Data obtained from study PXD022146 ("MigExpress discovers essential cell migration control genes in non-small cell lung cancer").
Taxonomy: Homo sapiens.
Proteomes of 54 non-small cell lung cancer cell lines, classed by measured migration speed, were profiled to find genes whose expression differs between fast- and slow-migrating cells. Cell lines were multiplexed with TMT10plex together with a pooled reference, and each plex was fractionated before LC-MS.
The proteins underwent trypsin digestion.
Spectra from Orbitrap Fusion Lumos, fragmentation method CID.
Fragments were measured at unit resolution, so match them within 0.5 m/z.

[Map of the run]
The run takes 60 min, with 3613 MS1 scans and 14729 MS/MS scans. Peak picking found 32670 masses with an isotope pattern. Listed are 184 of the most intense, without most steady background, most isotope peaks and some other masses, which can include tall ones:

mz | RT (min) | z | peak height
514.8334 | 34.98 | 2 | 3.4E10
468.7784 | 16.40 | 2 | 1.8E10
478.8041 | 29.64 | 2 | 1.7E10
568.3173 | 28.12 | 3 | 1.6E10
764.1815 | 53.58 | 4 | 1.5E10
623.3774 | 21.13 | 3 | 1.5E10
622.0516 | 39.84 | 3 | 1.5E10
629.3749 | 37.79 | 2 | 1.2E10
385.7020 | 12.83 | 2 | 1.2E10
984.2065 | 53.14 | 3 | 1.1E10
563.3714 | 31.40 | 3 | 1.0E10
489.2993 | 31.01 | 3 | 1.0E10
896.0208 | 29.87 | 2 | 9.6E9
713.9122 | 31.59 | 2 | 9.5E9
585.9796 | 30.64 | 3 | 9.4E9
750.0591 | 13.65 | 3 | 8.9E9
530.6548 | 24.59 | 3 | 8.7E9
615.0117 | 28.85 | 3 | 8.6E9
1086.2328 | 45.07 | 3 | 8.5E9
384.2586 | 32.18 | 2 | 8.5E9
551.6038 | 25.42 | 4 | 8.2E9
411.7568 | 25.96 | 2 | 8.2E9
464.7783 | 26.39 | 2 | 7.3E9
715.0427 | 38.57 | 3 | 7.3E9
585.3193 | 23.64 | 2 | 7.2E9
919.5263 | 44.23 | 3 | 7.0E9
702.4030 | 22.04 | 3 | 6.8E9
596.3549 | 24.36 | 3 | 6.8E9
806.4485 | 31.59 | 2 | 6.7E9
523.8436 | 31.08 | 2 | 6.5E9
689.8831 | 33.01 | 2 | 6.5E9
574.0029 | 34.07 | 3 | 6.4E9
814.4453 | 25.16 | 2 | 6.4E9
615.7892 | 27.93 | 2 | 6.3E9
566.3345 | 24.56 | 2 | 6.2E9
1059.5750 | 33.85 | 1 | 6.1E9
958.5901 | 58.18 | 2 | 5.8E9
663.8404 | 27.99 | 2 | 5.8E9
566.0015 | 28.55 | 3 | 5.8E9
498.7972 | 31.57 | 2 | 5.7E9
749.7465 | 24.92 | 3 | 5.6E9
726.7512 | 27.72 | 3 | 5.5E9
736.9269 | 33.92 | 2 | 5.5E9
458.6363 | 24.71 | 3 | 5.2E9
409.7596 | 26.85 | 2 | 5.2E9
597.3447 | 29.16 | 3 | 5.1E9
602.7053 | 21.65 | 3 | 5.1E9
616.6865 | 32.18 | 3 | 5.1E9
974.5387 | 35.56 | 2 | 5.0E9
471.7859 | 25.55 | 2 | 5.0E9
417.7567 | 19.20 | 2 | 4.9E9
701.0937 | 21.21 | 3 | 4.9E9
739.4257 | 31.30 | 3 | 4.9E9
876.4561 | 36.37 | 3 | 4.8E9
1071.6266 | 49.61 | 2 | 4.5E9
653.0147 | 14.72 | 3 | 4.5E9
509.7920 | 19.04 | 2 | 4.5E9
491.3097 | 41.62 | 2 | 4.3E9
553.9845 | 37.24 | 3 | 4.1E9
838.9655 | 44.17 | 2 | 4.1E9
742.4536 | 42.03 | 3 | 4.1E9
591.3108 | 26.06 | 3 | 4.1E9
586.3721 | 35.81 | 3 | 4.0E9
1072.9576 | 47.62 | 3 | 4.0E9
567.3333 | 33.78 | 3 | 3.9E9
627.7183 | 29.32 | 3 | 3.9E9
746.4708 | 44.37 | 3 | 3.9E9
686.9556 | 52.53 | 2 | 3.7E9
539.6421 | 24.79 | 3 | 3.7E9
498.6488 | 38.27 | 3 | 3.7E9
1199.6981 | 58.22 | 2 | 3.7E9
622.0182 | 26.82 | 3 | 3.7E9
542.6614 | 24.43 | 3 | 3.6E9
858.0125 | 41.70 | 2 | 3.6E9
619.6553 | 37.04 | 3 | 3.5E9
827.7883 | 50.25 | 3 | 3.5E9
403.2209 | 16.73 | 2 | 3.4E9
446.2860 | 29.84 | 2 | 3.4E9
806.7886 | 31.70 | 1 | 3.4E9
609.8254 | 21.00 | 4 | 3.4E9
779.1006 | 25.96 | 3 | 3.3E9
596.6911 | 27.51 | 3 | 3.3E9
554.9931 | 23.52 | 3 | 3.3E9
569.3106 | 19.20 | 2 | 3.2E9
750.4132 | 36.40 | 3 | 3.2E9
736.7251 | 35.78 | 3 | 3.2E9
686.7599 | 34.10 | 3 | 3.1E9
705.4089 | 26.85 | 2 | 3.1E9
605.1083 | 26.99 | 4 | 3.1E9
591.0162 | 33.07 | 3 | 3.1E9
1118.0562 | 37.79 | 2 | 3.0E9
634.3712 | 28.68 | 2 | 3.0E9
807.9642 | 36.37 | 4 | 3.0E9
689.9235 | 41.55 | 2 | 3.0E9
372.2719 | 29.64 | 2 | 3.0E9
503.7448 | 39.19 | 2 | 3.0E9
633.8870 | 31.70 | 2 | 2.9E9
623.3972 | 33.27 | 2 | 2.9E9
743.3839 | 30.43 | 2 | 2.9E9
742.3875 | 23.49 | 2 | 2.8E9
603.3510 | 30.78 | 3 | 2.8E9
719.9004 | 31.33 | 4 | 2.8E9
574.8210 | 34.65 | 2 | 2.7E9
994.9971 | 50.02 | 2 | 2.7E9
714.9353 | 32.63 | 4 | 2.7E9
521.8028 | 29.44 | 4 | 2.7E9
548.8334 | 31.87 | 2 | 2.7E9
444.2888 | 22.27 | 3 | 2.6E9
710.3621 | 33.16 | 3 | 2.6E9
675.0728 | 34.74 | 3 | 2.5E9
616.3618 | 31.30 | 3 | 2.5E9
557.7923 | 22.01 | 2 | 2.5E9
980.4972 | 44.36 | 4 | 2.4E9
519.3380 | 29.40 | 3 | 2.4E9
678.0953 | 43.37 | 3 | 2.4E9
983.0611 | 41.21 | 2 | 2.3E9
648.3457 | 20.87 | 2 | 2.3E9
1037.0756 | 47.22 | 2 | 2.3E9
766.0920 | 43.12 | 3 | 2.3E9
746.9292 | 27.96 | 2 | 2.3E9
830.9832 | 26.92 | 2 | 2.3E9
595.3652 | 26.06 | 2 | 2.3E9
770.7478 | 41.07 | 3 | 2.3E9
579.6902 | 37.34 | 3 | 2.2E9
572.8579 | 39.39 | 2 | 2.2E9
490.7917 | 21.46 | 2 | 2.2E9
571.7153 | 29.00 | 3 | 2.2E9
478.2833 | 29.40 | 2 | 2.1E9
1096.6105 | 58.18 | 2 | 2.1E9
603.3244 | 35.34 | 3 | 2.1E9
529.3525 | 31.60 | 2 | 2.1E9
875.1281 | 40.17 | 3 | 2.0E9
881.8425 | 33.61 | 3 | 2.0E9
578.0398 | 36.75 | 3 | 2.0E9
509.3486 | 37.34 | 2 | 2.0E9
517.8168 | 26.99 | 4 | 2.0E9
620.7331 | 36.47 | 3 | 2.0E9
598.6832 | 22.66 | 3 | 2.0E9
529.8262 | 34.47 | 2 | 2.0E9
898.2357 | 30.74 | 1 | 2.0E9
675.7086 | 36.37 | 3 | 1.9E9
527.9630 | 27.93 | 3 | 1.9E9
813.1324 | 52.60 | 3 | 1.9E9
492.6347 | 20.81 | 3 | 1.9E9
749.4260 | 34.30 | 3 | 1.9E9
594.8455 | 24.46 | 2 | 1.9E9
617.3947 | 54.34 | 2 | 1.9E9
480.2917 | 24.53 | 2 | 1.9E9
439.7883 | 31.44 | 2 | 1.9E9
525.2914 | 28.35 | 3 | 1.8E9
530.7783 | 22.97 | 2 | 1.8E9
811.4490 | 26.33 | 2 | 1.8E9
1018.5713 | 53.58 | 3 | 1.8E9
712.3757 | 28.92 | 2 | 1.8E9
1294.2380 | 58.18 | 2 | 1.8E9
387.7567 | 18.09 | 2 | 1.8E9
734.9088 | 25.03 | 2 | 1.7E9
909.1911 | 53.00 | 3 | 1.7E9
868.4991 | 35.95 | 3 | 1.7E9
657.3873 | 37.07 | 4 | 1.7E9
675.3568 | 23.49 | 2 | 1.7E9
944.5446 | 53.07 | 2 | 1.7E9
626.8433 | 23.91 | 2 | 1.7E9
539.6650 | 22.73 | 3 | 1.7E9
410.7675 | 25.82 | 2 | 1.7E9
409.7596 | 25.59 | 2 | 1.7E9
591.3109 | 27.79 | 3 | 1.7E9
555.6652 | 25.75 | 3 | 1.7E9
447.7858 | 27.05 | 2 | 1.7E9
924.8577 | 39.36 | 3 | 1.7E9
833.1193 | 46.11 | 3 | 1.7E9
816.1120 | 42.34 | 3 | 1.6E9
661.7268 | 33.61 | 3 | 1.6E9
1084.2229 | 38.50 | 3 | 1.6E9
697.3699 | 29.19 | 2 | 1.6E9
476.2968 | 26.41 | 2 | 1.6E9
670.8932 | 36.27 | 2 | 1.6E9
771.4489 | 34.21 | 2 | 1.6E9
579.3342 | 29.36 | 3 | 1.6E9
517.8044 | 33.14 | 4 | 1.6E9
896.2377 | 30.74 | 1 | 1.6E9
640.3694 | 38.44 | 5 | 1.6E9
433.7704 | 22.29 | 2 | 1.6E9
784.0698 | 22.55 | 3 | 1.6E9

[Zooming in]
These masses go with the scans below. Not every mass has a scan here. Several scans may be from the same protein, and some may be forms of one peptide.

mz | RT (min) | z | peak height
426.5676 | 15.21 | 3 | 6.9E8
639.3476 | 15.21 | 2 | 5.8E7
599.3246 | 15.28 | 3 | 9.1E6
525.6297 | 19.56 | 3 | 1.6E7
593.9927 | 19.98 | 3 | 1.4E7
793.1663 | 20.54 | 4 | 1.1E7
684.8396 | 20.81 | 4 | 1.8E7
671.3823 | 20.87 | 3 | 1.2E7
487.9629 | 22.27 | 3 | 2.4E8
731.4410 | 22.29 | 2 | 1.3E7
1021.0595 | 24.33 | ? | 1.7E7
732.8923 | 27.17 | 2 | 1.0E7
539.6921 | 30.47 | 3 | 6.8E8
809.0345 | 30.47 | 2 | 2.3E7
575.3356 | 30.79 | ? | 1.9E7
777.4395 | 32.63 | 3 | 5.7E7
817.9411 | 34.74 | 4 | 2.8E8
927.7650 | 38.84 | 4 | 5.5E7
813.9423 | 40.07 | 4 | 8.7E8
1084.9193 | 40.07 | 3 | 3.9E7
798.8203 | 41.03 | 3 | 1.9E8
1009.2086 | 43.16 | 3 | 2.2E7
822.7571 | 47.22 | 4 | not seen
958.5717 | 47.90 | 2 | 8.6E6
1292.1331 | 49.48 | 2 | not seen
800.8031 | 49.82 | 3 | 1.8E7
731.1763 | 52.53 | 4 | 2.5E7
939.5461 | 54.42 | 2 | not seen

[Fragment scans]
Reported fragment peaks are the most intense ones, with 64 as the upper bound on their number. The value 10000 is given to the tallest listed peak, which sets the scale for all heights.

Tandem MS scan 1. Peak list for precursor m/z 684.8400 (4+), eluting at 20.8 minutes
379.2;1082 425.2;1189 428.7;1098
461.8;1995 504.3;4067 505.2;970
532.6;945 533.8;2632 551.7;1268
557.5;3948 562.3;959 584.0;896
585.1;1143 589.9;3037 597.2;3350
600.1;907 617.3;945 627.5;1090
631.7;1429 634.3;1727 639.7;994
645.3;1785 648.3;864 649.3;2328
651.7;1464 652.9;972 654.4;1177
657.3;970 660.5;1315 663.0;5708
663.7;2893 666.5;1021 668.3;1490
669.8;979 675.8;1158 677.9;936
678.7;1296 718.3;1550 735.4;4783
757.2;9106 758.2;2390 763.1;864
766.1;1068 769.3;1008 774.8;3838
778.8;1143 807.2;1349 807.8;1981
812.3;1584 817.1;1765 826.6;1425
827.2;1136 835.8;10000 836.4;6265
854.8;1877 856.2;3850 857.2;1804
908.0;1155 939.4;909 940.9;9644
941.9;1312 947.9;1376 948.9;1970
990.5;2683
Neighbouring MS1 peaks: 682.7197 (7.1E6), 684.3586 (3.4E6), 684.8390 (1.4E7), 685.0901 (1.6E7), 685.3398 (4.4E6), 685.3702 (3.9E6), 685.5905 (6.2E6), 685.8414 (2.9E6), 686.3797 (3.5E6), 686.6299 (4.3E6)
Call: [+229.1629]-YGK[+229.1629]DSC[+57.0215]QGDSGGPLVC[+57.0215]GDHLR
Match probability: 0.99
Peak identities: {"425.2": "y3", "597.2": "y5", "757.2": "y6", "856.2": "y7", "562.3": "y10^2", "634.3": "y12^2", "908.0": "y17^2", "649.3": "b7^2", "677.9": "b8^2", "735.4": "b9^2", "778.8": "b10^2", "835.8": "b12^2", "940.9": "b14^2", "990.5": "b15^2", "461.8": "b4^2 or y13^3", "758.2": "y6 iso1", "857.2": "y7 iso1"}

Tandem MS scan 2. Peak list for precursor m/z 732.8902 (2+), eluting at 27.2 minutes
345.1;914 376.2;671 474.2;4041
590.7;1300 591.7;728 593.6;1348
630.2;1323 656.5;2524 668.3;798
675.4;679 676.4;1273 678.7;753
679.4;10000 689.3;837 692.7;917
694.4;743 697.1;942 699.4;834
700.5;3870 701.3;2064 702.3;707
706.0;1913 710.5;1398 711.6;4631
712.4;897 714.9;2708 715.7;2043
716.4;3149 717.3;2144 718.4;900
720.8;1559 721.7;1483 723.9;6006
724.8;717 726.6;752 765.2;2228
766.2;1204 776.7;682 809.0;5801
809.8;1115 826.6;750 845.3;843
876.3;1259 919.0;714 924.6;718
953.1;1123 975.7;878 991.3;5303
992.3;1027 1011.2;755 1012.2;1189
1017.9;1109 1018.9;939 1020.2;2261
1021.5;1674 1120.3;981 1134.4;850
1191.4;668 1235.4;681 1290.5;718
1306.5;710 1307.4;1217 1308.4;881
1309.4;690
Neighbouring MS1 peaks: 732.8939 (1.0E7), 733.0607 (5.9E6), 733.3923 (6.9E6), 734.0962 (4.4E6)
Call: [+229.1629]-TNANVFDEAVR
Match probability: 0.99
Peak identities: {"345.1": "y3", "474.2": "y4", "1020.2": "y9", "1134.4": "y10", "630.2": "b4", "876.3": "b6", "991.3": "b7", "1120.3": "b8", "1191.4": "b9", "1290.5": "b10", "723.9": "parent-H2O^2", "992.3": "b7 iso1"}

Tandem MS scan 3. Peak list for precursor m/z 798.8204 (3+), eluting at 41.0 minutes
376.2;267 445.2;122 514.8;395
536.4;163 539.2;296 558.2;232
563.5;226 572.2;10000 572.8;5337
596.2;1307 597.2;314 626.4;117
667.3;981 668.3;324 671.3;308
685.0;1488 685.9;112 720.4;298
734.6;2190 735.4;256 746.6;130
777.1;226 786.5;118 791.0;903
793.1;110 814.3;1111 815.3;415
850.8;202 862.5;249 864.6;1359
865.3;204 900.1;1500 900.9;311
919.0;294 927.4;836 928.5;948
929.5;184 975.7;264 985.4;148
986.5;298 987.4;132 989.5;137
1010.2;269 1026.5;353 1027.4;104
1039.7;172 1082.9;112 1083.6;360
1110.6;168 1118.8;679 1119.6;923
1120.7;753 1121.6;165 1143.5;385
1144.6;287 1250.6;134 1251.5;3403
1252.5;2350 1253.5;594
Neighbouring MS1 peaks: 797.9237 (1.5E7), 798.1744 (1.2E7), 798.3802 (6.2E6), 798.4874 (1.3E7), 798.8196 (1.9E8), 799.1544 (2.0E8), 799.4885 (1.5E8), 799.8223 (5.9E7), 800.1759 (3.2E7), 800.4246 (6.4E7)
Call: [+229.1629]-SQLLK[+229.1629]DPQVLFAGYK[+229.1629]
Match probability: 0.99
Peak identities: {"376.2": "y1", "539.2": "y2", "596.2": "y3", "667.3": "y4", "814.3": "y5", "927.4": "y6", "1026.5": "y7", "1251.5": "y9", "862.5": "y11^2", "919.0": "y12^2", "975.7": "y13^2", "445.2": "b2", "558.2": "b3", "671.3": "b4", "514.8": "b5^2", "1143.5": "b6", "572.2": "b6^2", "685.0": "b8^2", "734.6": "b9^2", "791.0": "b10^2", "864.6": "b11^2", "900.1": "b12^2", "928.5": "b13^2", "1010.2": "b14^2", "597.2": "y3 iso1", "668.3": "y4 iso1", "815.3": "y5 iso1", "1027.4": "y7 iso1", "1144.6": "b6 iso1", "1252.5": "y9 iso1"}

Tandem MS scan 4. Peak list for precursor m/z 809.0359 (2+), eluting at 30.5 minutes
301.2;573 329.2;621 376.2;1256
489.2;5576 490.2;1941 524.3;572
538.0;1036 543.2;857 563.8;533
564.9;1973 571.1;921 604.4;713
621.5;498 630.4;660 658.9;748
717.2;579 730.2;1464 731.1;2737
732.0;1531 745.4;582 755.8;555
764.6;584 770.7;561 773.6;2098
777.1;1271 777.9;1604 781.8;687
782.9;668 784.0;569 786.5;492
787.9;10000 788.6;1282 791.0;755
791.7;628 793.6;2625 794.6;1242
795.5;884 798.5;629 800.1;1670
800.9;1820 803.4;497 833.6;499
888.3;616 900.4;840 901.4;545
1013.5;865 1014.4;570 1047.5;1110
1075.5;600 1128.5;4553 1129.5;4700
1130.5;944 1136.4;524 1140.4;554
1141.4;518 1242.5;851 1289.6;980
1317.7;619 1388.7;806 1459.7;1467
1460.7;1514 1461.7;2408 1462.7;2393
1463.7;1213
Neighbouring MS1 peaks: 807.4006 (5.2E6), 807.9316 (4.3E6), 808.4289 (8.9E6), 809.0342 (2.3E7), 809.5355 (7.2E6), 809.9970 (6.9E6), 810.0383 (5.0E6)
Call: [+229.1629]-ALEK[+229.1629]IDLK[+229.1629]
Match probability: 0.98
Peak identities: {"376.2": "y1", "489.2": "y2", "604.4": "y3", "717.2": "y4", "538.0": "y5^2", "658.9": "y7^2", "301.2": "b1", "543.2": "b3", "900.4": "b4", "1013.5": "b5", "1128.5": "b6", "564.9": "b6^2", "800.1": "parent-H2O^2", "490.2": "y2 iso1", "901.4": "b4 iso1", "1014.4": "b5 iso1"}

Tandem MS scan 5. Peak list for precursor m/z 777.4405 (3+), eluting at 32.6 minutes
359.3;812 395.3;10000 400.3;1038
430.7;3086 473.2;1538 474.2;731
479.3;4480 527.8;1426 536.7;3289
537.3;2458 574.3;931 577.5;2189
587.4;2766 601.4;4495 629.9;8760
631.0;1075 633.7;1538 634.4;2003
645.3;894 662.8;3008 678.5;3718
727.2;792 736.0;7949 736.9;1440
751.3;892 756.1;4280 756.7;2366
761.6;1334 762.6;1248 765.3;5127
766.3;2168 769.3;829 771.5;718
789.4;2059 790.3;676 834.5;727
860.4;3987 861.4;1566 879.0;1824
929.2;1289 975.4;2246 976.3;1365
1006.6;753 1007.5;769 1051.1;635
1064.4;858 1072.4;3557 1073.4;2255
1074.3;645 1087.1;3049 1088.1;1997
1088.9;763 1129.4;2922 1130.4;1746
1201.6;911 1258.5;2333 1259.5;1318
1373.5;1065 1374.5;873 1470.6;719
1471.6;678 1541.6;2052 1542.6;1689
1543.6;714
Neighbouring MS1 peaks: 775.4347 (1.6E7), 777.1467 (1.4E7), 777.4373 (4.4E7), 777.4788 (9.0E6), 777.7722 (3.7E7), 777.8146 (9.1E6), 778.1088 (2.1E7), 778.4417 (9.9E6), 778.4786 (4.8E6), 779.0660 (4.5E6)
Call: [+229.1629]-SK[+229.1629]DAPPFGPPIPSGTTFR
Match probability: 0.99
Peak identities: {"765.3": "y7", "975.4": "y9", "1072.4": "y10", "536.7": "y10^2", "1129.4": "y11", "1373.5": "y13", "1470.6": "y14", "736.0": "y14^2", "1541.6": "y15", "1007.5": "y17^2", "789.4": "b3", "395.3": "b3^2", "860.4": "b4", "430.7": "b4^2", "479.3": "b5^2", "1201.6": "b7", "601.4": "b7^2", "1258.5": "b8", "629.9": "b8^2", "678.5": "b9^2", "527.8": "b6^2 or y10-H2O^2", "766.3": "y7 iso1", "790.3": "b3 iso1", "861.4": "b4 iso1", "976.3": "y9 iso1", "1073.4": "y10 iso1", "1130.4": "y11 iso1", "1259.5": "b8 iso1", "1374.5": "y13 iso1", "1471.6": "y14 iso1", "1542.6": "y15 iso1"}

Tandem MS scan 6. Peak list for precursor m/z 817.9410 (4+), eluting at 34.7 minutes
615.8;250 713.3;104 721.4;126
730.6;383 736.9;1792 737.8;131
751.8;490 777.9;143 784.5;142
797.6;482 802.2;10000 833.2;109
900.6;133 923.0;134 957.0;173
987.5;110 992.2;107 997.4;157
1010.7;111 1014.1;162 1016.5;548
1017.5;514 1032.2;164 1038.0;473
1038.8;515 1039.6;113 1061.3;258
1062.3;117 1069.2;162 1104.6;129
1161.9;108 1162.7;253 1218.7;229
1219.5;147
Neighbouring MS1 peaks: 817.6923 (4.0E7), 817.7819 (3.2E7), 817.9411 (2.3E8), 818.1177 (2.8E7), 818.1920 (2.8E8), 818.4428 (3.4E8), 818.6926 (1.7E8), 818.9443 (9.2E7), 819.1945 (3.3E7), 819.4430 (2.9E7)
Call: [+229.1629]-DM[+15.9949]NQVLDAYENK[+229.1629]K[+229.1629]PFYLYTGR
Match probability: 0.90
Peak identities: {"1016.5": "y8", "615.8": "y11^3", "736.9": "y14^3", "1218.7": "y16^2", "1061.3": "b7", "751.8": "b13^3", "1062.3": "b7 iso1"}

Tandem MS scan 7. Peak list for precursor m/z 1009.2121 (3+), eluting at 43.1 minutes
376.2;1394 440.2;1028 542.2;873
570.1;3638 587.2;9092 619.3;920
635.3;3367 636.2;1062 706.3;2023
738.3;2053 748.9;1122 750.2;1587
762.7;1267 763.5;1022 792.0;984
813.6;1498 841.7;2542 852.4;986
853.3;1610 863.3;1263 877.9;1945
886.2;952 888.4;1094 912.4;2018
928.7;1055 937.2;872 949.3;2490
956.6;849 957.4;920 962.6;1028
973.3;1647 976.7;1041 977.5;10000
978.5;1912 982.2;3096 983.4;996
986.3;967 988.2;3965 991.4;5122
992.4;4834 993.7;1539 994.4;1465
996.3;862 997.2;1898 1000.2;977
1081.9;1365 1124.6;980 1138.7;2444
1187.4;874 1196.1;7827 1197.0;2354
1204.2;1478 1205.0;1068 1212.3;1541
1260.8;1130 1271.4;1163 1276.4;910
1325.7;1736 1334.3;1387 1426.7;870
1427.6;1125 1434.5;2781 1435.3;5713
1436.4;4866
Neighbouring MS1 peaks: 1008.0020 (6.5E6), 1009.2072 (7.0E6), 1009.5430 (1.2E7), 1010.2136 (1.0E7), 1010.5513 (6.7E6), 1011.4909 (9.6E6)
Call: [+229.1629]-EFLGTYNK[+229.1629]LTETC[+57.0215]FLDC[+57.0215]VK[+229.1629]
Match probability: 0.99
Peak identities: {"376.2": "y1", "635.3": "y3", "750.2": "y4", "863.3": "y5", "1204.2": "y16^2", "1260.8": "y17^2", "1334.3": "y18^2", "619.3": "b3", "706.3": "b8^2", "813.6": "b10^2", "877.9": "b11^2", "928.7": "b12^2", "1081.9": "b14^2", "1138.7": "b15^2", "1196.1": "b16^2", "1276.4": "b17^2", "977.5": "y12-H2O^2", "636.2": "y3 iso1"}

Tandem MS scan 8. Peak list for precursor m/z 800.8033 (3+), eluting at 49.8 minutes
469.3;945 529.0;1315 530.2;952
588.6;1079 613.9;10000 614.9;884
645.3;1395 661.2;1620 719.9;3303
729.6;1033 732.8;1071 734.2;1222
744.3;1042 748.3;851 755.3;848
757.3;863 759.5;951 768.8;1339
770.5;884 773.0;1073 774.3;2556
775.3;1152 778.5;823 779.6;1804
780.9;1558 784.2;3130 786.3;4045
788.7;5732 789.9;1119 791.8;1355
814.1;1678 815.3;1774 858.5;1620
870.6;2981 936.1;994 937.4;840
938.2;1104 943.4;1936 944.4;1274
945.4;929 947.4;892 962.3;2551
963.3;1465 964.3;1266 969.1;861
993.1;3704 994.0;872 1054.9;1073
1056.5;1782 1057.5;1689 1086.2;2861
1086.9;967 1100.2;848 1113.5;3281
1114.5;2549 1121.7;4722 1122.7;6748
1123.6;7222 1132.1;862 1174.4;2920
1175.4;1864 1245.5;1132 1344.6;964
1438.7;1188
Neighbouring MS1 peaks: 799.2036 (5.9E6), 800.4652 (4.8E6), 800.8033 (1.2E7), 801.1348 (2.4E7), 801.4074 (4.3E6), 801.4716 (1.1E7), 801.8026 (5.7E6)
Call: [+229.1629]-WGGMISTPDAVLQAVIK[+229.1629]R
Match probability: 0.99
Peak identities: {"645.3": "y3", "744.3": "y4", "815.3": "y5", "943.4": "y6", "1056.5": "y7", "613.9": "y9^2", "1438.7": "y11", "719.9": "y11^2", "770.5": "y12^2", "814.1": "y13^2", "870.6": "y14^2", "936.1": "y15^2", "993.1": "y17^2", "661.2": "b4", "774.3": "b5", "962.3": "b7", "1174.4": "b9", "1245.5": "b10", "1344.6": "b11", "1113.5": "b17^2", "784.2": "b13-H2O^2", "775.3": "b5 iso1", "944.4": "y6 iso1", "963.3": "b7 iso1", "1175.4": "b9 iso1"}

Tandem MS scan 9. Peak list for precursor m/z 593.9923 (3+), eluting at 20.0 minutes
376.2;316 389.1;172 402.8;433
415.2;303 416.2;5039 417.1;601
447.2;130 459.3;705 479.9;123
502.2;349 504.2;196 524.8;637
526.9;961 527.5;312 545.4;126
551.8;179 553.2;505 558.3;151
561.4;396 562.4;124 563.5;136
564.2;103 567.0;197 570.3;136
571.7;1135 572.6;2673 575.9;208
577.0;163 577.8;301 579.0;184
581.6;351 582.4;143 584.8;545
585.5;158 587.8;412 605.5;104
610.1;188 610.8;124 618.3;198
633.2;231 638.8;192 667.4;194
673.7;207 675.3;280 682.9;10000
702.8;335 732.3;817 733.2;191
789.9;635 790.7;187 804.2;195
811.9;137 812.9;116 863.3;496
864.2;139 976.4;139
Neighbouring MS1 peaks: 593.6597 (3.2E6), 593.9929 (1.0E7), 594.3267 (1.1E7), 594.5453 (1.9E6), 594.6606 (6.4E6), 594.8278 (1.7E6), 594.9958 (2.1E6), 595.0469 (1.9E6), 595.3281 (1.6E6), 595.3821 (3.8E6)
Call: [+229.1629]-ADPGPHLMGGGGGAK[+229.1629]
Match probability: 0.99
Peak identities: {"376.2": "y1", "675.3": "y6", "732.3": "y7", "863.3": "y8", "682.9": "y13^2", "416.2": "b2", "402.8": "b6^2", "459.3": "b7^2", "524.8": "b8^2", "702.8": "b14^2", "572.6": "b10-H2O^2", "417.1": "b2 iso1", "733.2": "y7 iso1", "864.2": "y8 iso1"}

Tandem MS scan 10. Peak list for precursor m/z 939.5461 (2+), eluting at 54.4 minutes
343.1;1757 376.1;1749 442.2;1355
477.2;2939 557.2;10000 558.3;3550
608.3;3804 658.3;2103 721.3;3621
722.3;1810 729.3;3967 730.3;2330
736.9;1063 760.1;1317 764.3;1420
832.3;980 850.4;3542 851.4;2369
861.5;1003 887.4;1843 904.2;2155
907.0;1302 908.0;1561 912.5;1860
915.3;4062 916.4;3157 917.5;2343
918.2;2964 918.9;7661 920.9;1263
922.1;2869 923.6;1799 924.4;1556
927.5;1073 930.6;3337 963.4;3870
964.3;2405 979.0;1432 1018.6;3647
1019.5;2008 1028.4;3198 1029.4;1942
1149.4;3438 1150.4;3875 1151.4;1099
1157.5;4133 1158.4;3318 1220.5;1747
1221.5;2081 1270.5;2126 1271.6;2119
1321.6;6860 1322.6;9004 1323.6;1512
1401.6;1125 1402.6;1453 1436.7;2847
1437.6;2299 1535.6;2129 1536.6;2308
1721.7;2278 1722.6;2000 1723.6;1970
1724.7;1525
Call: [+229.1629]-LVDTAWLEIMTK[+229.1629]
Match probability: 0.99
Peak identities: {"376.1": "y1", "477.2": "y2", "608.3": "y3", "721.3": "y4", "850.4": "y5", "963.4": "y6", "1149.4": "y7", "1220.5": "y8", "1321.6": "y9", "1436.7": "y10", "1535.6": "y11", "343.1": "b1", "442.2": "b2", "557.2": "b3", "658.3": "b4", "729.3": "b5", "915.3": "b6", "1028.4": "b7", "1157.5": "b8", "1270.5": "b9", "1401.6": "b10", "832.3": "y5-H2O", "930.6": "parent-H2O^2", "558.3": "b3 iso1", "722.3": "y4 iso1", "730.3": "b5 iso1", "851.4": "y5 iso1", "964.3": "y6 iso1", "1029.4": "b7 iso1", "1158.4": "b8 iso1", "1271.6": "b9 iso1", "1437.6": "y10 iso1", "1536.6": "y11 iso1"}

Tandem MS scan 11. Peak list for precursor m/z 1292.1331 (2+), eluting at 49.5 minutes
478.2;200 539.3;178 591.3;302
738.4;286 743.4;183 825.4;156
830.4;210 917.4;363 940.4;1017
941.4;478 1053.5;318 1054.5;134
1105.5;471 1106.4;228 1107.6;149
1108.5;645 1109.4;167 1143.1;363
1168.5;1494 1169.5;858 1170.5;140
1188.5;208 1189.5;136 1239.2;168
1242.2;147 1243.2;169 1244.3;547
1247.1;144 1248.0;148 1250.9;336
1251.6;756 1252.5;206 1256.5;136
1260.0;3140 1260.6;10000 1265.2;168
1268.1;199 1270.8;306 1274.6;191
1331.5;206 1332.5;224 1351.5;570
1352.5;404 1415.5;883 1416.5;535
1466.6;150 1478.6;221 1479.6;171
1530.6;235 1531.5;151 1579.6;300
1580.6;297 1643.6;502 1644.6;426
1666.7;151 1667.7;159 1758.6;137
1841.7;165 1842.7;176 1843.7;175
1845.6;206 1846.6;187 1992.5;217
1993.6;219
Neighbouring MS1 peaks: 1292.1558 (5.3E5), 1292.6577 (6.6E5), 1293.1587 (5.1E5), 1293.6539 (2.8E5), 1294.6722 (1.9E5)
Call: [+229.1629]-TFIFSDLDYM[+15.9949]GMSSGFYK[+229.1629]
Match probability: 0.98
Peak identities: {"539.3": "y2", "743.4": "y4", "830.4": "y5", "917.4": "y6", "1105.5": "y8", "1415.5": "y10", "1530.6": "y11", "1643.6": "y12", "1845.6": "y14", "478.2": "b2", "591.3": "b3", "738.4": "b4", "825.4": "b5", "940.4": "b6", "1053.5": "b7", "1168.5": "b8", "1331.5": "b9", "1478.6": "b10", "1666.7": "b12", "941.4": "b6 iso1", "1054.5": "b7 iso1", "1106.4": "y8 iso1", "1169.5": "b8 iso1", "1416.5": "y10 iso1", "1479.6": "b10 iso1", "1531.5": "y11 iso1", "1644.6": "y12 iso1", "1667.7": "b12 iso1", "1846.6": "y14 iso1"}

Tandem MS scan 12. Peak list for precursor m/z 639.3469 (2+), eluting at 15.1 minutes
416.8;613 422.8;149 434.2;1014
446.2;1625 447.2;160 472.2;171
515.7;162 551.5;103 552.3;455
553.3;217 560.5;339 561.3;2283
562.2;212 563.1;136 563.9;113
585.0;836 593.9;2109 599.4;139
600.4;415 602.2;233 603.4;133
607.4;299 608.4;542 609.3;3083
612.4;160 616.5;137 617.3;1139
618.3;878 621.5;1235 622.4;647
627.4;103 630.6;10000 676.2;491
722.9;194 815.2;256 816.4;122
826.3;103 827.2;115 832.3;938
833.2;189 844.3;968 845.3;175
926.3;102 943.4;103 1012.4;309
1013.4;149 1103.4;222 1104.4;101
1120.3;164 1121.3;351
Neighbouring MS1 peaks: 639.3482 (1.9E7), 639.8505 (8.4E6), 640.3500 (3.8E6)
Call: [+229.1629]-TDRLEVC[+57.0215]R
Match probability: 0.99
Peak identities: {"434.2": "y3", "676.2": "y5", "832.3": "y6", "416.8": "y6^2", "446.2": "b2", "602.2": "b3", "844.3": "b5", "1103.4": "b7", "552.3": "b7^2", "815.2": "y6-NH3", "630.6": "parent-H2O^2", "447.2": "b2 iso1", "833.2": "y6 iso1", "845.3": "b5 iso1", "1104.4": "b7 iso1"}

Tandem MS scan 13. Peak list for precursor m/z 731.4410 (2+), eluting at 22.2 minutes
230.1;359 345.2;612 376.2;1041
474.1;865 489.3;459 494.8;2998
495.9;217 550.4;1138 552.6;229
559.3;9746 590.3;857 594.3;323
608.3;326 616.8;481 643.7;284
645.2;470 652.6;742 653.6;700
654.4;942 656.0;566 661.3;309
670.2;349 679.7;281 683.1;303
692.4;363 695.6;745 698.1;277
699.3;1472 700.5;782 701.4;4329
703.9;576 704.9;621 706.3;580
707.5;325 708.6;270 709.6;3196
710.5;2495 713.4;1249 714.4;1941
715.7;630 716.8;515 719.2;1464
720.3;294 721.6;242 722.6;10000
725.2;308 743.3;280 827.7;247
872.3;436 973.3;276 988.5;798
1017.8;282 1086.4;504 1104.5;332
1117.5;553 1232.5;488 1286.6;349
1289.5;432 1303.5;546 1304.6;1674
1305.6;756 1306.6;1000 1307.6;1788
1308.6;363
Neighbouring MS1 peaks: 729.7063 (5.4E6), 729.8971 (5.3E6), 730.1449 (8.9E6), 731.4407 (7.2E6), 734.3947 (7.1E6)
Call: [+229.1629]-DELRETLK[+229.1629]
Match probability: 0.99
Peak identities: {"376.2": "y1", "489.3": "y2", "590.3": "y3", "719.2": "y4", "988.5": "y6", "494.8": "y6^2", "345.2": "b1", "474.1": "b2", "743.3": "b4", "872.3": "b5", "973.3": "b6", "1086.4": "b7", "550.4": "y7-H2O^2", "559.3": "a3 or y7^2", "722.6": "parent-H2O^2", "720.3": "y4 iso1"}

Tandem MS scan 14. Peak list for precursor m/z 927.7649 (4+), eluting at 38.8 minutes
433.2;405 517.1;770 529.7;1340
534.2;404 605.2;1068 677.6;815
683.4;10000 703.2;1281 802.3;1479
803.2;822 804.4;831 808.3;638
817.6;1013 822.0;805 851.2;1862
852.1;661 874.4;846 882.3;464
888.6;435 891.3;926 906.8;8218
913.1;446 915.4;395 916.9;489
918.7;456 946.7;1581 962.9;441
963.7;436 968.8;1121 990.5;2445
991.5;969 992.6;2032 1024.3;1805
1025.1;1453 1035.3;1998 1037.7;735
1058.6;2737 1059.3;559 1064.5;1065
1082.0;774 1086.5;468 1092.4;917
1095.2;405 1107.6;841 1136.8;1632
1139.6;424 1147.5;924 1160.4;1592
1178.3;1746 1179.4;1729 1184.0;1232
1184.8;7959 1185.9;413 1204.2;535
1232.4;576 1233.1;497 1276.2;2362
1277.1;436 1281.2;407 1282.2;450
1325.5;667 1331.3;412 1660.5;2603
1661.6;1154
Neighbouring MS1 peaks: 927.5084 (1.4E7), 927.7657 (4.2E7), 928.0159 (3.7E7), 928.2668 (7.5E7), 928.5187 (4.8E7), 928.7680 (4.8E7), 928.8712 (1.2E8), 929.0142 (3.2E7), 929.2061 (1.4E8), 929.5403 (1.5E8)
Call: [+229.1629]-ASEWVQQVSGLMDGK[+229.1629]GGGK[+229.1629]DVSAQATGK[+229.1629]
Match probability: 0.99
Peak identities: {"433.2": "y2", "534.2": "y3", "605.2": "y4", "804.4": "y6", "891.3": "y7", "990.5": "y8", "817.6": "y13^2", "1024.3": "y15^2", "683.4": "y15^3", "1082.0": "y16^2", "1147.5": "y17^2", "1204.2": "y18^2", "1233.1": "y19^2", "1276.2": "y20^2", "851.2": "y20^3", "1325.5": "y21^2", "1064.5": "y25^3", "1107.6": "y26^3", "1136.8": "y27^3", "517.1": "b3", "703.2": "b4", "802.3": "b5", "529.7": "b7^2", "1095.2": "b17^2", "906.8": "b20^3", "992.6": "b23^3", "1035.3": "b24^3", "874.4": "y7-NH3", "803.2": "b5 iso1", "991.5": "y8 iso1"}

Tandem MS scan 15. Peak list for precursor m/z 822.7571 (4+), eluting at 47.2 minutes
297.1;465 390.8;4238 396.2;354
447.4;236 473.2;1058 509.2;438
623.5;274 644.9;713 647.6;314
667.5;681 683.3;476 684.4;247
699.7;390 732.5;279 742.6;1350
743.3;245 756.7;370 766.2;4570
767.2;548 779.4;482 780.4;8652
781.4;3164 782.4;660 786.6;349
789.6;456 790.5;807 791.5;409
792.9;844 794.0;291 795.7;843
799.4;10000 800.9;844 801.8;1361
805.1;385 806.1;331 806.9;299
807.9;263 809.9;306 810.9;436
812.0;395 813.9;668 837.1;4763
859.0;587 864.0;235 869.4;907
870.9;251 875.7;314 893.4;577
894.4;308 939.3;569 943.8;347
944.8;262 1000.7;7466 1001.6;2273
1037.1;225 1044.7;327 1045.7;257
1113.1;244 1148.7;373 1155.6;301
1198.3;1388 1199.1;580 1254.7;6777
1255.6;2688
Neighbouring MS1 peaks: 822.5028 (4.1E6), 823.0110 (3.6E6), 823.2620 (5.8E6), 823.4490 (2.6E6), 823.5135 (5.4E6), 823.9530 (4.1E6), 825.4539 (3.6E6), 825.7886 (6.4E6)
Call: [+229.1629]-SLK[+229.1629]RPLEATFDLGIPQAVLPPLPK[+229.1629]
Match probability: 0.90
Peak identities: {"473.2": "y2", "683.3": "y4", "780.4": "y5", "390.8": "y5^2", "786.6": "y13^2", "801.8": "b10^2", "1000.7": "b14^2", "742.6": "b16^3", "1148.7": "b17^2", "766.2": "b17^3", "1198.3": "b18^2", "799.4": "b18^3", "1254.7": "b19^2", "837.1": "b19^3", "869.4": "b20^3", "875.7": "y6-H2O", "684.4": "y4 iso1", "781.4": "y5 iso1"}

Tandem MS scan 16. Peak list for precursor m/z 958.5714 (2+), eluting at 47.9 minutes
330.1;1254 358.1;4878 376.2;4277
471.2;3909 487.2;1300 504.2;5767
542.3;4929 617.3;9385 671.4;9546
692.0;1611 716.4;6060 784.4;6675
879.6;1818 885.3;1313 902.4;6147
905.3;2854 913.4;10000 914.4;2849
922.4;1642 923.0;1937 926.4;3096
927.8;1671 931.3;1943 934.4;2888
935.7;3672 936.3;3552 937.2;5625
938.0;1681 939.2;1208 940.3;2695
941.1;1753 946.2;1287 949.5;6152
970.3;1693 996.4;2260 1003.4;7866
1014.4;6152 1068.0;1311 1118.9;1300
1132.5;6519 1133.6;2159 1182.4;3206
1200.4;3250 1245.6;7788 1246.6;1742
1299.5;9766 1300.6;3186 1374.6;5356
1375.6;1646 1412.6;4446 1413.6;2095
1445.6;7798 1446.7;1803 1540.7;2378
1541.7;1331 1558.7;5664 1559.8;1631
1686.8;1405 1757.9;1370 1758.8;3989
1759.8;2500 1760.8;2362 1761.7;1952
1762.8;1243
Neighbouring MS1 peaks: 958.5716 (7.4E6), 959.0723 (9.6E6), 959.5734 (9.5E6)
Call: [+229.1629]-QLAELETWVIQK[+229.1629]
Match probability: 0.99
Peak identities: {"376.2": "y1", "504.2": "y2", "617.3": "y3", "716.4": "y4", "902.4": "y5", "1003.4": "y6", "1132.5": "y7", "1245.6": "y8", "1374.6": "y9", "1445.6": "y10", "1558.7": "y11", "358.1": "b1", "471.2": "b2", "542.3": "b3", "671.4": "b4", "784.4": "b5", "913.4": "b6", "1014.4": "b7", "1200.4": "b8", "1299.5": "b9", "1412.6": "b10", "1540.7": "b11", "487.2": "y2-NH3", "996.4": "b7-H2O", "330.1": "a1", "885.3": "y5-NH3 or a6", "949.5": "parent-H2O^2", "914.4": "b6 iso1", "1133.6": "y7 iso1", "1246.6": "y8 iso1", "1300.6": "b9 iso1", "1375.6": "y9 iso1", "1413.6": "b10 iso1", "1446.7": "y10 iso1", "1559.8": "y11 iso1"}

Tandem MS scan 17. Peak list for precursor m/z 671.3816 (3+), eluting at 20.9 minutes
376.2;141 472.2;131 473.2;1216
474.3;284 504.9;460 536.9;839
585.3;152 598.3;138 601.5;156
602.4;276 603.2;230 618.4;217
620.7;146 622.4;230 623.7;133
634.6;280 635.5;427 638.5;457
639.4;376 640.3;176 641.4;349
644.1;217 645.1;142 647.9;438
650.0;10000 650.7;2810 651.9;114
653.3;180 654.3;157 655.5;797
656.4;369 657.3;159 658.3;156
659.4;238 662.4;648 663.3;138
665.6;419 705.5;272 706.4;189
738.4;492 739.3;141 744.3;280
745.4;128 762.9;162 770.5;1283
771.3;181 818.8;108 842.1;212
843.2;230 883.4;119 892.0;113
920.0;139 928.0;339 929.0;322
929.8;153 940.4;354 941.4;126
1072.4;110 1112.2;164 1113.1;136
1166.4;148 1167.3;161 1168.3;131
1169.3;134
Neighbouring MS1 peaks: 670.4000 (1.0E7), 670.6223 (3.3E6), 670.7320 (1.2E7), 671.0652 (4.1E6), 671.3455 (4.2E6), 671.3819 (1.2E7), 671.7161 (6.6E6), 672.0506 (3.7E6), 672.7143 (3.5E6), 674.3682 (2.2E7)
Call: [+229.1629]-M[+15.9949]LREPAEPVAAEPK[+229.1629]
Match probability: 0.95
Peak identities: {"473.2": "y2", "602.4": "y3", "744.3": "y5", "940.4": "y7", "536.9": "b7^2", "770.5": "b12^2", "655.5": "y4-H2O", "618.4": "a3", "665.6": "parent-H2O^3", "474.3": "y2 iso1", "745.4": "y5 iso1", "941.4": "y7 iso1"}

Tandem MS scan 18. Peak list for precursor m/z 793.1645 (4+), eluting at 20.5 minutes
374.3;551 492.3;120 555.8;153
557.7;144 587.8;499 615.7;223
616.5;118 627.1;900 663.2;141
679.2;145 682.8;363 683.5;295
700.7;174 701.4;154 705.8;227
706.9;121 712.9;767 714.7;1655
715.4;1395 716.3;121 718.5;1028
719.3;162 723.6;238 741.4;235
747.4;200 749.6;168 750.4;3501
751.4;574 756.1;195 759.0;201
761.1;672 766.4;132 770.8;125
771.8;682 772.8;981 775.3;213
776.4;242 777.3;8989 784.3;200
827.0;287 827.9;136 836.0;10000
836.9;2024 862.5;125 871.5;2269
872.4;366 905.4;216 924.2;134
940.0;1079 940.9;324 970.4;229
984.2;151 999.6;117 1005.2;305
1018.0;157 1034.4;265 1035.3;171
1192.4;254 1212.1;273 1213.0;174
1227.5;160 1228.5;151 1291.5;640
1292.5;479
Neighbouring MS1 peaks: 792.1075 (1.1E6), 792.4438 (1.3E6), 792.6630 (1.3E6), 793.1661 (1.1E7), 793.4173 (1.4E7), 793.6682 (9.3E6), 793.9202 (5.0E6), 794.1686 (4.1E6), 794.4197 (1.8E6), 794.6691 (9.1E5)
Call: [+229.1629]-ASM[+15.9949]QLEETGVHAPGASQPSALDQSK[+229.1629]R
Match probability: 0.99
Peak identities: {"747.4": "y4", "374.3": "y4^2", "723.6": "y11^2", "759.0": "y12^2", "836.0": "y14^2", "871.5": "y15^2", "940.0": "y16^2", "627.1": "y16^3", "712.9": "y19^3", "776.4": "b5", "905.4": "b6", "1034.4": "b7", "1192.4": "b9", "1291.5": "b10", "714.7": "b11^2", "750.4": "b12^2", "970.4": "b17^2", "1212.1": "b22^2", "1035.3": "b7 iso1", "1292.5": "b10 iso1"}

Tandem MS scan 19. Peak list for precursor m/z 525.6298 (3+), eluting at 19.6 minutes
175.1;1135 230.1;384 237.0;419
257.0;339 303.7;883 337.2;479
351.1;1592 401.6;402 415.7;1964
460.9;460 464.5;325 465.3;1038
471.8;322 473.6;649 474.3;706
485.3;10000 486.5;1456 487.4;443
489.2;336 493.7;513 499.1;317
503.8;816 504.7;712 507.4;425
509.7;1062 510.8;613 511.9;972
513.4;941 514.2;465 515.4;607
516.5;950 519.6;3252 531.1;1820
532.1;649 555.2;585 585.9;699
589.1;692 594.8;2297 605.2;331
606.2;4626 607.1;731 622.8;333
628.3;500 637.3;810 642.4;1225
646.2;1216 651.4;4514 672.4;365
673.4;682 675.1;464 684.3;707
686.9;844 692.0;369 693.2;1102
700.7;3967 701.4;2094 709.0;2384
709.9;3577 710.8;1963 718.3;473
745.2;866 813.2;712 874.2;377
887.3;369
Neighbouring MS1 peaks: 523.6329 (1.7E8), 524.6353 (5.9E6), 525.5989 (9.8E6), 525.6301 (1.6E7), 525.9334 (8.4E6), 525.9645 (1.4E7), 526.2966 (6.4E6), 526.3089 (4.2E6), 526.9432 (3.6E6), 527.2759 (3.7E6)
Call: [+229.1629]-SRVEEVDGSLVR
Match probability: 0.99
Peak identities: {"175.1": "y1", "474.3": "y4", "531.1": "y5", "646.2": "y6", "745.2": "y7", "701.4": "b4", "351.1": "b4^2", "415.7": "b5^2", "465.3": "b6^2", "594.8": "b9^2", "651.4": "b10^2", "700.7": "b11^2", "684.3": "b4-NH3", "642.4": "b10-H2O^2", "673.4": "a4", "519.6": "parent-H2O^3", "532.1": "y5 iso1"}

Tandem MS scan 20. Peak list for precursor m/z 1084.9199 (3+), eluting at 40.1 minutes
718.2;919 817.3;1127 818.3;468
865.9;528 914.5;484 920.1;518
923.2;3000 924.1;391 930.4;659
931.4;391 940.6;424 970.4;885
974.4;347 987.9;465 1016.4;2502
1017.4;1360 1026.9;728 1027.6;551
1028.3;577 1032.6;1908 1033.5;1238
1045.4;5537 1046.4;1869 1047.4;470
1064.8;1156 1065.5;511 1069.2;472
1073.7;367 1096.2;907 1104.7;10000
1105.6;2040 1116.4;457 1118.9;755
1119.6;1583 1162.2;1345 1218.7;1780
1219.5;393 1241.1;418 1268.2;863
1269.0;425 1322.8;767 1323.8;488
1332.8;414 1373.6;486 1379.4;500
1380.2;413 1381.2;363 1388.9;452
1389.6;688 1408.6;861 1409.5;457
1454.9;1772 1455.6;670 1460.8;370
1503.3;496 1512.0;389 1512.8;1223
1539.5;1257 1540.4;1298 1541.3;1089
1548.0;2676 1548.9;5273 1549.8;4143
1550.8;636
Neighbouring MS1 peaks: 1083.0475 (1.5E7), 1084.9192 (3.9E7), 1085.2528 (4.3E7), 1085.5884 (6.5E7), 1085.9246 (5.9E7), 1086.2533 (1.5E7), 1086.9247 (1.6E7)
Against scan 6, this peptide measures about 16.00 Da lighter. Recurring here: scan 6's y8 and y16^2. Moved by the same mass: that scan's b7 to 1045.4.
Call: [+229.1629]-DMNQVLDAYENK[+229.1629]K[+229.1629]PFYLYTGR
Match probability: 0.99
Peak identities: {"1016.4": "y8", "1373.6": "y9", "865.9": "y10^2", "923.2": "y11^2", "1069.2": "y13^2", "1104.7": "y14^2", "1162.2": "y15^2", "1218.7": "y16^2", "1268.2": "y17^2", "1454.9": "y20^2", "970.4": "y20^3", "718.2": "b4", "817.3": "b5", "930.4": "b6", "1045.4": "b7", "1116.4": "b8", "1408.6": "b10", "940.6": "b12^2", "1119.6": "b13^2", "1241.1": "b15^2", "1322.8": "b16^2", "1379.4": "b17^2", "1460.8": "b18^2", "818.3": "b5 iso1", "931.4": "b6 iso1", "1017.4": "y8 iso1", "1046.4": "b7 iso1", "1409.5": "b10 iso1"}

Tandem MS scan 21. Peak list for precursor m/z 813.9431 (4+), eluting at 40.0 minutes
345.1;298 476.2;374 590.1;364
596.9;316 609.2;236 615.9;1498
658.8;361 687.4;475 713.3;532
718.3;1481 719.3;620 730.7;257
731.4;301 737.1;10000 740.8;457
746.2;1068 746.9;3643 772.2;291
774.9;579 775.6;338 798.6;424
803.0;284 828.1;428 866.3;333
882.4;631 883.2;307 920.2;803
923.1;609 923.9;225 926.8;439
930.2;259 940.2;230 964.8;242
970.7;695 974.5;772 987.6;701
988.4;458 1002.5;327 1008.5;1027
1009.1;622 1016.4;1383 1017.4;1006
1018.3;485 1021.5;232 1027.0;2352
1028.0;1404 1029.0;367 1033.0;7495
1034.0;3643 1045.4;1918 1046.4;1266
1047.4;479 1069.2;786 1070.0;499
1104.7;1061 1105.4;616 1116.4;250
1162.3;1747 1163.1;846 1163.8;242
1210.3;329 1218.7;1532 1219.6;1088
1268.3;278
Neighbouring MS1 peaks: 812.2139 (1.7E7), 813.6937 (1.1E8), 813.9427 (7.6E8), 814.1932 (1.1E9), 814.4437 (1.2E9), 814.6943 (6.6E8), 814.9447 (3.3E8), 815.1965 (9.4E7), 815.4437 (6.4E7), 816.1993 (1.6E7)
The same neutral mass as scan 20, at another charge and at about the same time. Recurring here: that scan's b8, y8, y11^2, y13^2, y14^2, y15^2, y16^2 and y17^2.
Call: [+229.1629]-DMNQVLDAYENK[+229.1629]K[+229.1629]PFYLYTGR
Match probability: 0.99
Peak identities: {"609.2": "y5", "772.2": "y6", "1016.4": "y8", "923.1": "y11^2", "615.9": "y11^3", "987.6": "y12^2", "1069.2": "y13^2", "1104.7": "y14^2", "737.1": "y14^3", "1162.3": "y15^2", "1218.7": "y16^2", "1268.3": "y17^2", "345.1": "b1", "476.2": "b2", "590.1": "b3", "718.3": "b4", "1045.4": "b7", "1116.4": "b8", "746.9": "b13^3", "1027.0": "b20^3", "719.3": "b4 iso1", "1017.4": "y8 iso1", "1046.4": "b7 iso1"}

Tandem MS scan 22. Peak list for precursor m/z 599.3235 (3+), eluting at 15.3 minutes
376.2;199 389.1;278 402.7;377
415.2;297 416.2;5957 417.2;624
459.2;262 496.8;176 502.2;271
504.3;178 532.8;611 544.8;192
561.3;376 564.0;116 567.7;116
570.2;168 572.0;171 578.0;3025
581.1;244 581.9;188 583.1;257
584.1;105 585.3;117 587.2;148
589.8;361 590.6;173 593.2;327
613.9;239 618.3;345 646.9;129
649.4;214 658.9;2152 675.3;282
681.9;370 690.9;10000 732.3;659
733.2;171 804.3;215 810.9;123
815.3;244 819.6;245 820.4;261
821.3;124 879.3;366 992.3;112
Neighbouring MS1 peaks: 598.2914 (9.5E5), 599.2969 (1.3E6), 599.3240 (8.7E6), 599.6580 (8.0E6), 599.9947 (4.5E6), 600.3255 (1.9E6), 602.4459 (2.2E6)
Compared with scan 9, the neutral mass is about 15.99 Da heavier. Shared peaks include scan 9's b2, b6^2, b7^2 and y7. Moved by the same mass, divided by the ion's charge: that scan's b8^2 to 532.8, y8 to 879.3, y13^2 to 690.9.
Call: [+229.1629]-ADPGPHLM[+15.9949]GGGGGAK[+229.1629]
Match probability: 0.99
Peak identities: {"732.3": "y7", "879.3": "y8", "613.9": "y11^2", "690.9": "y13^2", "416.2": "b2", "804.3": "b6", "402.7": "b6^2", "459.2": "b7^2", "532.8": "b8^2", "589.8": "b10^2", "649.4": "b5-H2O", "417.2": "b2 iso1", "733.2": "y7 iso1"}

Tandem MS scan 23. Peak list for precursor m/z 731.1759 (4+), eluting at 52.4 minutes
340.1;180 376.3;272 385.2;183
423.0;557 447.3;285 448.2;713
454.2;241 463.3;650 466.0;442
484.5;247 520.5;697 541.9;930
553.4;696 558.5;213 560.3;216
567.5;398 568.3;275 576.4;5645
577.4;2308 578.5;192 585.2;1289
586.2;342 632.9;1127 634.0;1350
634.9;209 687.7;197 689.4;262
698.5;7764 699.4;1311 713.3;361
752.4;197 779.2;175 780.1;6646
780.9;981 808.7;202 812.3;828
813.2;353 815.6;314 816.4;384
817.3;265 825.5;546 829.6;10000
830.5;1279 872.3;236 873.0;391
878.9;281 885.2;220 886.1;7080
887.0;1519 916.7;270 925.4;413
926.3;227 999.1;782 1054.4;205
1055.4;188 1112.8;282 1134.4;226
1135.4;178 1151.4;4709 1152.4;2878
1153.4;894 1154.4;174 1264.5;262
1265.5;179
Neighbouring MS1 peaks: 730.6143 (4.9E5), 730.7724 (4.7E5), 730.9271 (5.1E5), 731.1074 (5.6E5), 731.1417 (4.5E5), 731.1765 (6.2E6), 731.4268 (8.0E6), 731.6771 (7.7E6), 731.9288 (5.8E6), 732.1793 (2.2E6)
Call: [+229.1629]-GLPLK[+229.1629]DALEYVIPELNIHC[+57.0215]LR
Match probability: 0.99
Peak identities: {"448.2": "y3", "585.2": "y4", "812.3": "y6", "925.4": "y7", "463.3": "y7^2", "1054.4": "y8", "1151.4": "y9", "576.4": "y9^2", "1264.5": "y10", "632.9": "y10^2", "484.5": "b5^2", "541.9": "b6^2", "634.0": "b8^2", "780.1": "b10^2", "829.6": "b11^2", "886.1": "b12^2", "999.1": "b14^2", "1112.8": "b16^2", "698.5": "y5 or b9^2", "586.2": "y4 iso1", "813.2": "y6 iso1", "926.3": "y7 iso1", "1152.4": "y9 iso1", "1265.5": "y10 iso1"}

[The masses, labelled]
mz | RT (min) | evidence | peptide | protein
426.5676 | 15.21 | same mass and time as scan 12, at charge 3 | [+229.1629]-TDRLEVC[+57.0215]R | MBNL1
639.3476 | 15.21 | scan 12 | [+229.1629]-TDRLEVC[+57.0215]R | MBNL1
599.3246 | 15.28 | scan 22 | [+229.1629]-ADPGPHLM[+15.9949]GGGGGAK[+229.1629] | SIPA1L3
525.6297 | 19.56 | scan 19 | [+229.1629]-SRVEEVDGSLVR | SETDB1
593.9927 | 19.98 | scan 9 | [+229.1629]-ADPGPHLMGGGGGAK[+229.1629] | SIPA1L3
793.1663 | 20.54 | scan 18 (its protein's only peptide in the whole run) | [+229.1629]-ASM[+15.9949]QLEETGVHAPGASQPSALDQSK[+229.1629]R | ANKS1A (rests on one peptide)
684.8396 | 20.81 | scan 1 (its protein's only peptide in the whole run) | [+229.1629]-YGK[+229.1629]DSC[+57.0215]QGDSGGPLVC[+57.0215]GDHLR | KLK6 (rests on one peptide)
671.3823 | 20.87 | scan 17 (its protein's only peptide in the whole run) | [+229.1629]-M[+15.9949]LREPAEPVAAEPK[+229.1629] | PDLIM4 (rests on one peptide)
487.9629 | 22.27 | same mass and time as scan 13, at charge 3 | [+229.1629]-DELRETLK[+229.1629] | AARS1
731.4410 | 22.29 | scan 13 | [+229.1629]-DELRETLK[+229.1629] | AARS1
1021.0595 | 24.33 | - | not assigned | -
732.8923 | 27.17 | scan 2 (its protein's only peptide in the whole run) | [+229.1629]-TNANVFDEAVR | FBH1 (rests on one peptide)
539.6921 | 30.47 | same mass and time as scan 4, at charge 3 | [+229.1629]-ALEK[+229.1629]IDLK[+229.1629] | RPL3
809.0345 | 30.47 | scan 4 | [+229.1629]-ALEK[+229.1629]IDLK[+229.1629] | RPL3
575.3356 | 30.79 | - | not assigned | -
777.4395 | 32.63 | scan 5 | [+229.1629]-SK[+229.1629]DAPPFGPPIPSGTTFR | SIPA1L3
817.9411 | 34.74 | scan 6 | [+229.1629]-DM[+15.9949]NQVLDAYENK[+229.1629]K[+229.1629]PFYLYTGR | WARS1
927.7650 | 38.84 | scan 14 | [+229.1629]-ASEWVQQVSGLMDGK[+229.1629]GGGK[+229.1629]DVSAQATGK[+229.1629] | AARS1
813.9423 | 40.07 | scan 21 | [+229.1629]-DMNQVLDAYENK[+229.1629]K[+229.1629]PFYLYTGR | WARS1
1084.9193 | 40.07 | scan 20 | [+229.1629]-DMNQVLDAYENK[+229.1629]K[+229.1629]PFYLYTGR | WARS1
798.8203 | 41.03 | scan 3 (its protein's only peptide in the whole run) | [+229.1629]-SQLLK[+229.1629]DPQVLFAGYK[+229.1629] | POLR2J3 (or a close relative) (rests on one peptide)
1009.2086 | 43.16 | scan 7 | [+229.1629]-EFLGTYNK[+229.1629]LTETC[+57.0215]FLDC[+57.0215]VK[+229.1629] | TIMM9
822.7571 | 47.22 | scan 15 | [+229.1629]-SLK[+229.1629]RPLEATFDLGIPQAVLPPLPK[+229.1629] | MBNL1
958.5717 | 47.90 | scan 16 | [+229.1629]-QLAELETWVIQK[+229.1629] | SETDB1
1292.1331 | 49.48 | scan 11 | [+229.1629]-TFIFSDLDYM[+15.9949]GMSSGFYK[+229.1629] | WARS1
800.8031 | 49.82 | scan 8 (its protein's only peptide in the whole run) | [+229.1629]-WGGMISTPDAVLQAVIK[+229.1629]R | RNF41 (rests on one peptide)
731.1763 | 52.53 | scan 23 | [+229.1629]-GLPLK[+229.1629]DALEYVIPELNIHC[+57.0215]LR | SIPA1L3
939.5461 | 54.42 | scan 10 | [+229.1629]-LVDTAWLEIMTK[+229.1629] | BAZ1B

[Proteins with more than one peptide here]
- Scans 5, 9, 22 and 23: 3 peptides of Signal-induced proliferation-associated 1-like protein 3 (SIPA1L3, O60292). These scans cover residues 244-258, 579-599 and 770-787 of its 1781 residues.
- Scans 6, 11, 20 and 21: 2 peptides of Tryptophan--tRNA ligase, cytoplasmic (WARS1, P23381). These scans cover residues 142-162 and 232-249 of its 471 residues.
- Scans 12 and 15: 2 peptides of Muscleblind-like protein 1 (MBNL1, Q9NR56). These scans cover residues 179-186 and 276-299 of its 388 residues.
- Scans 13 and 14: 2 peptides of Alanine--tRNA ligase, cytoplasmic (AARS1, P49588). These scans cover residues 813-820 and 916-943 of its 968 residues.
- Scans 16 and 19: 2 peptides of Histone-lysine N-methyltransferase SETDB1 (SETDB1, Q15047). These scans cover residues 60-71 and 365-376 of its 1291 residues.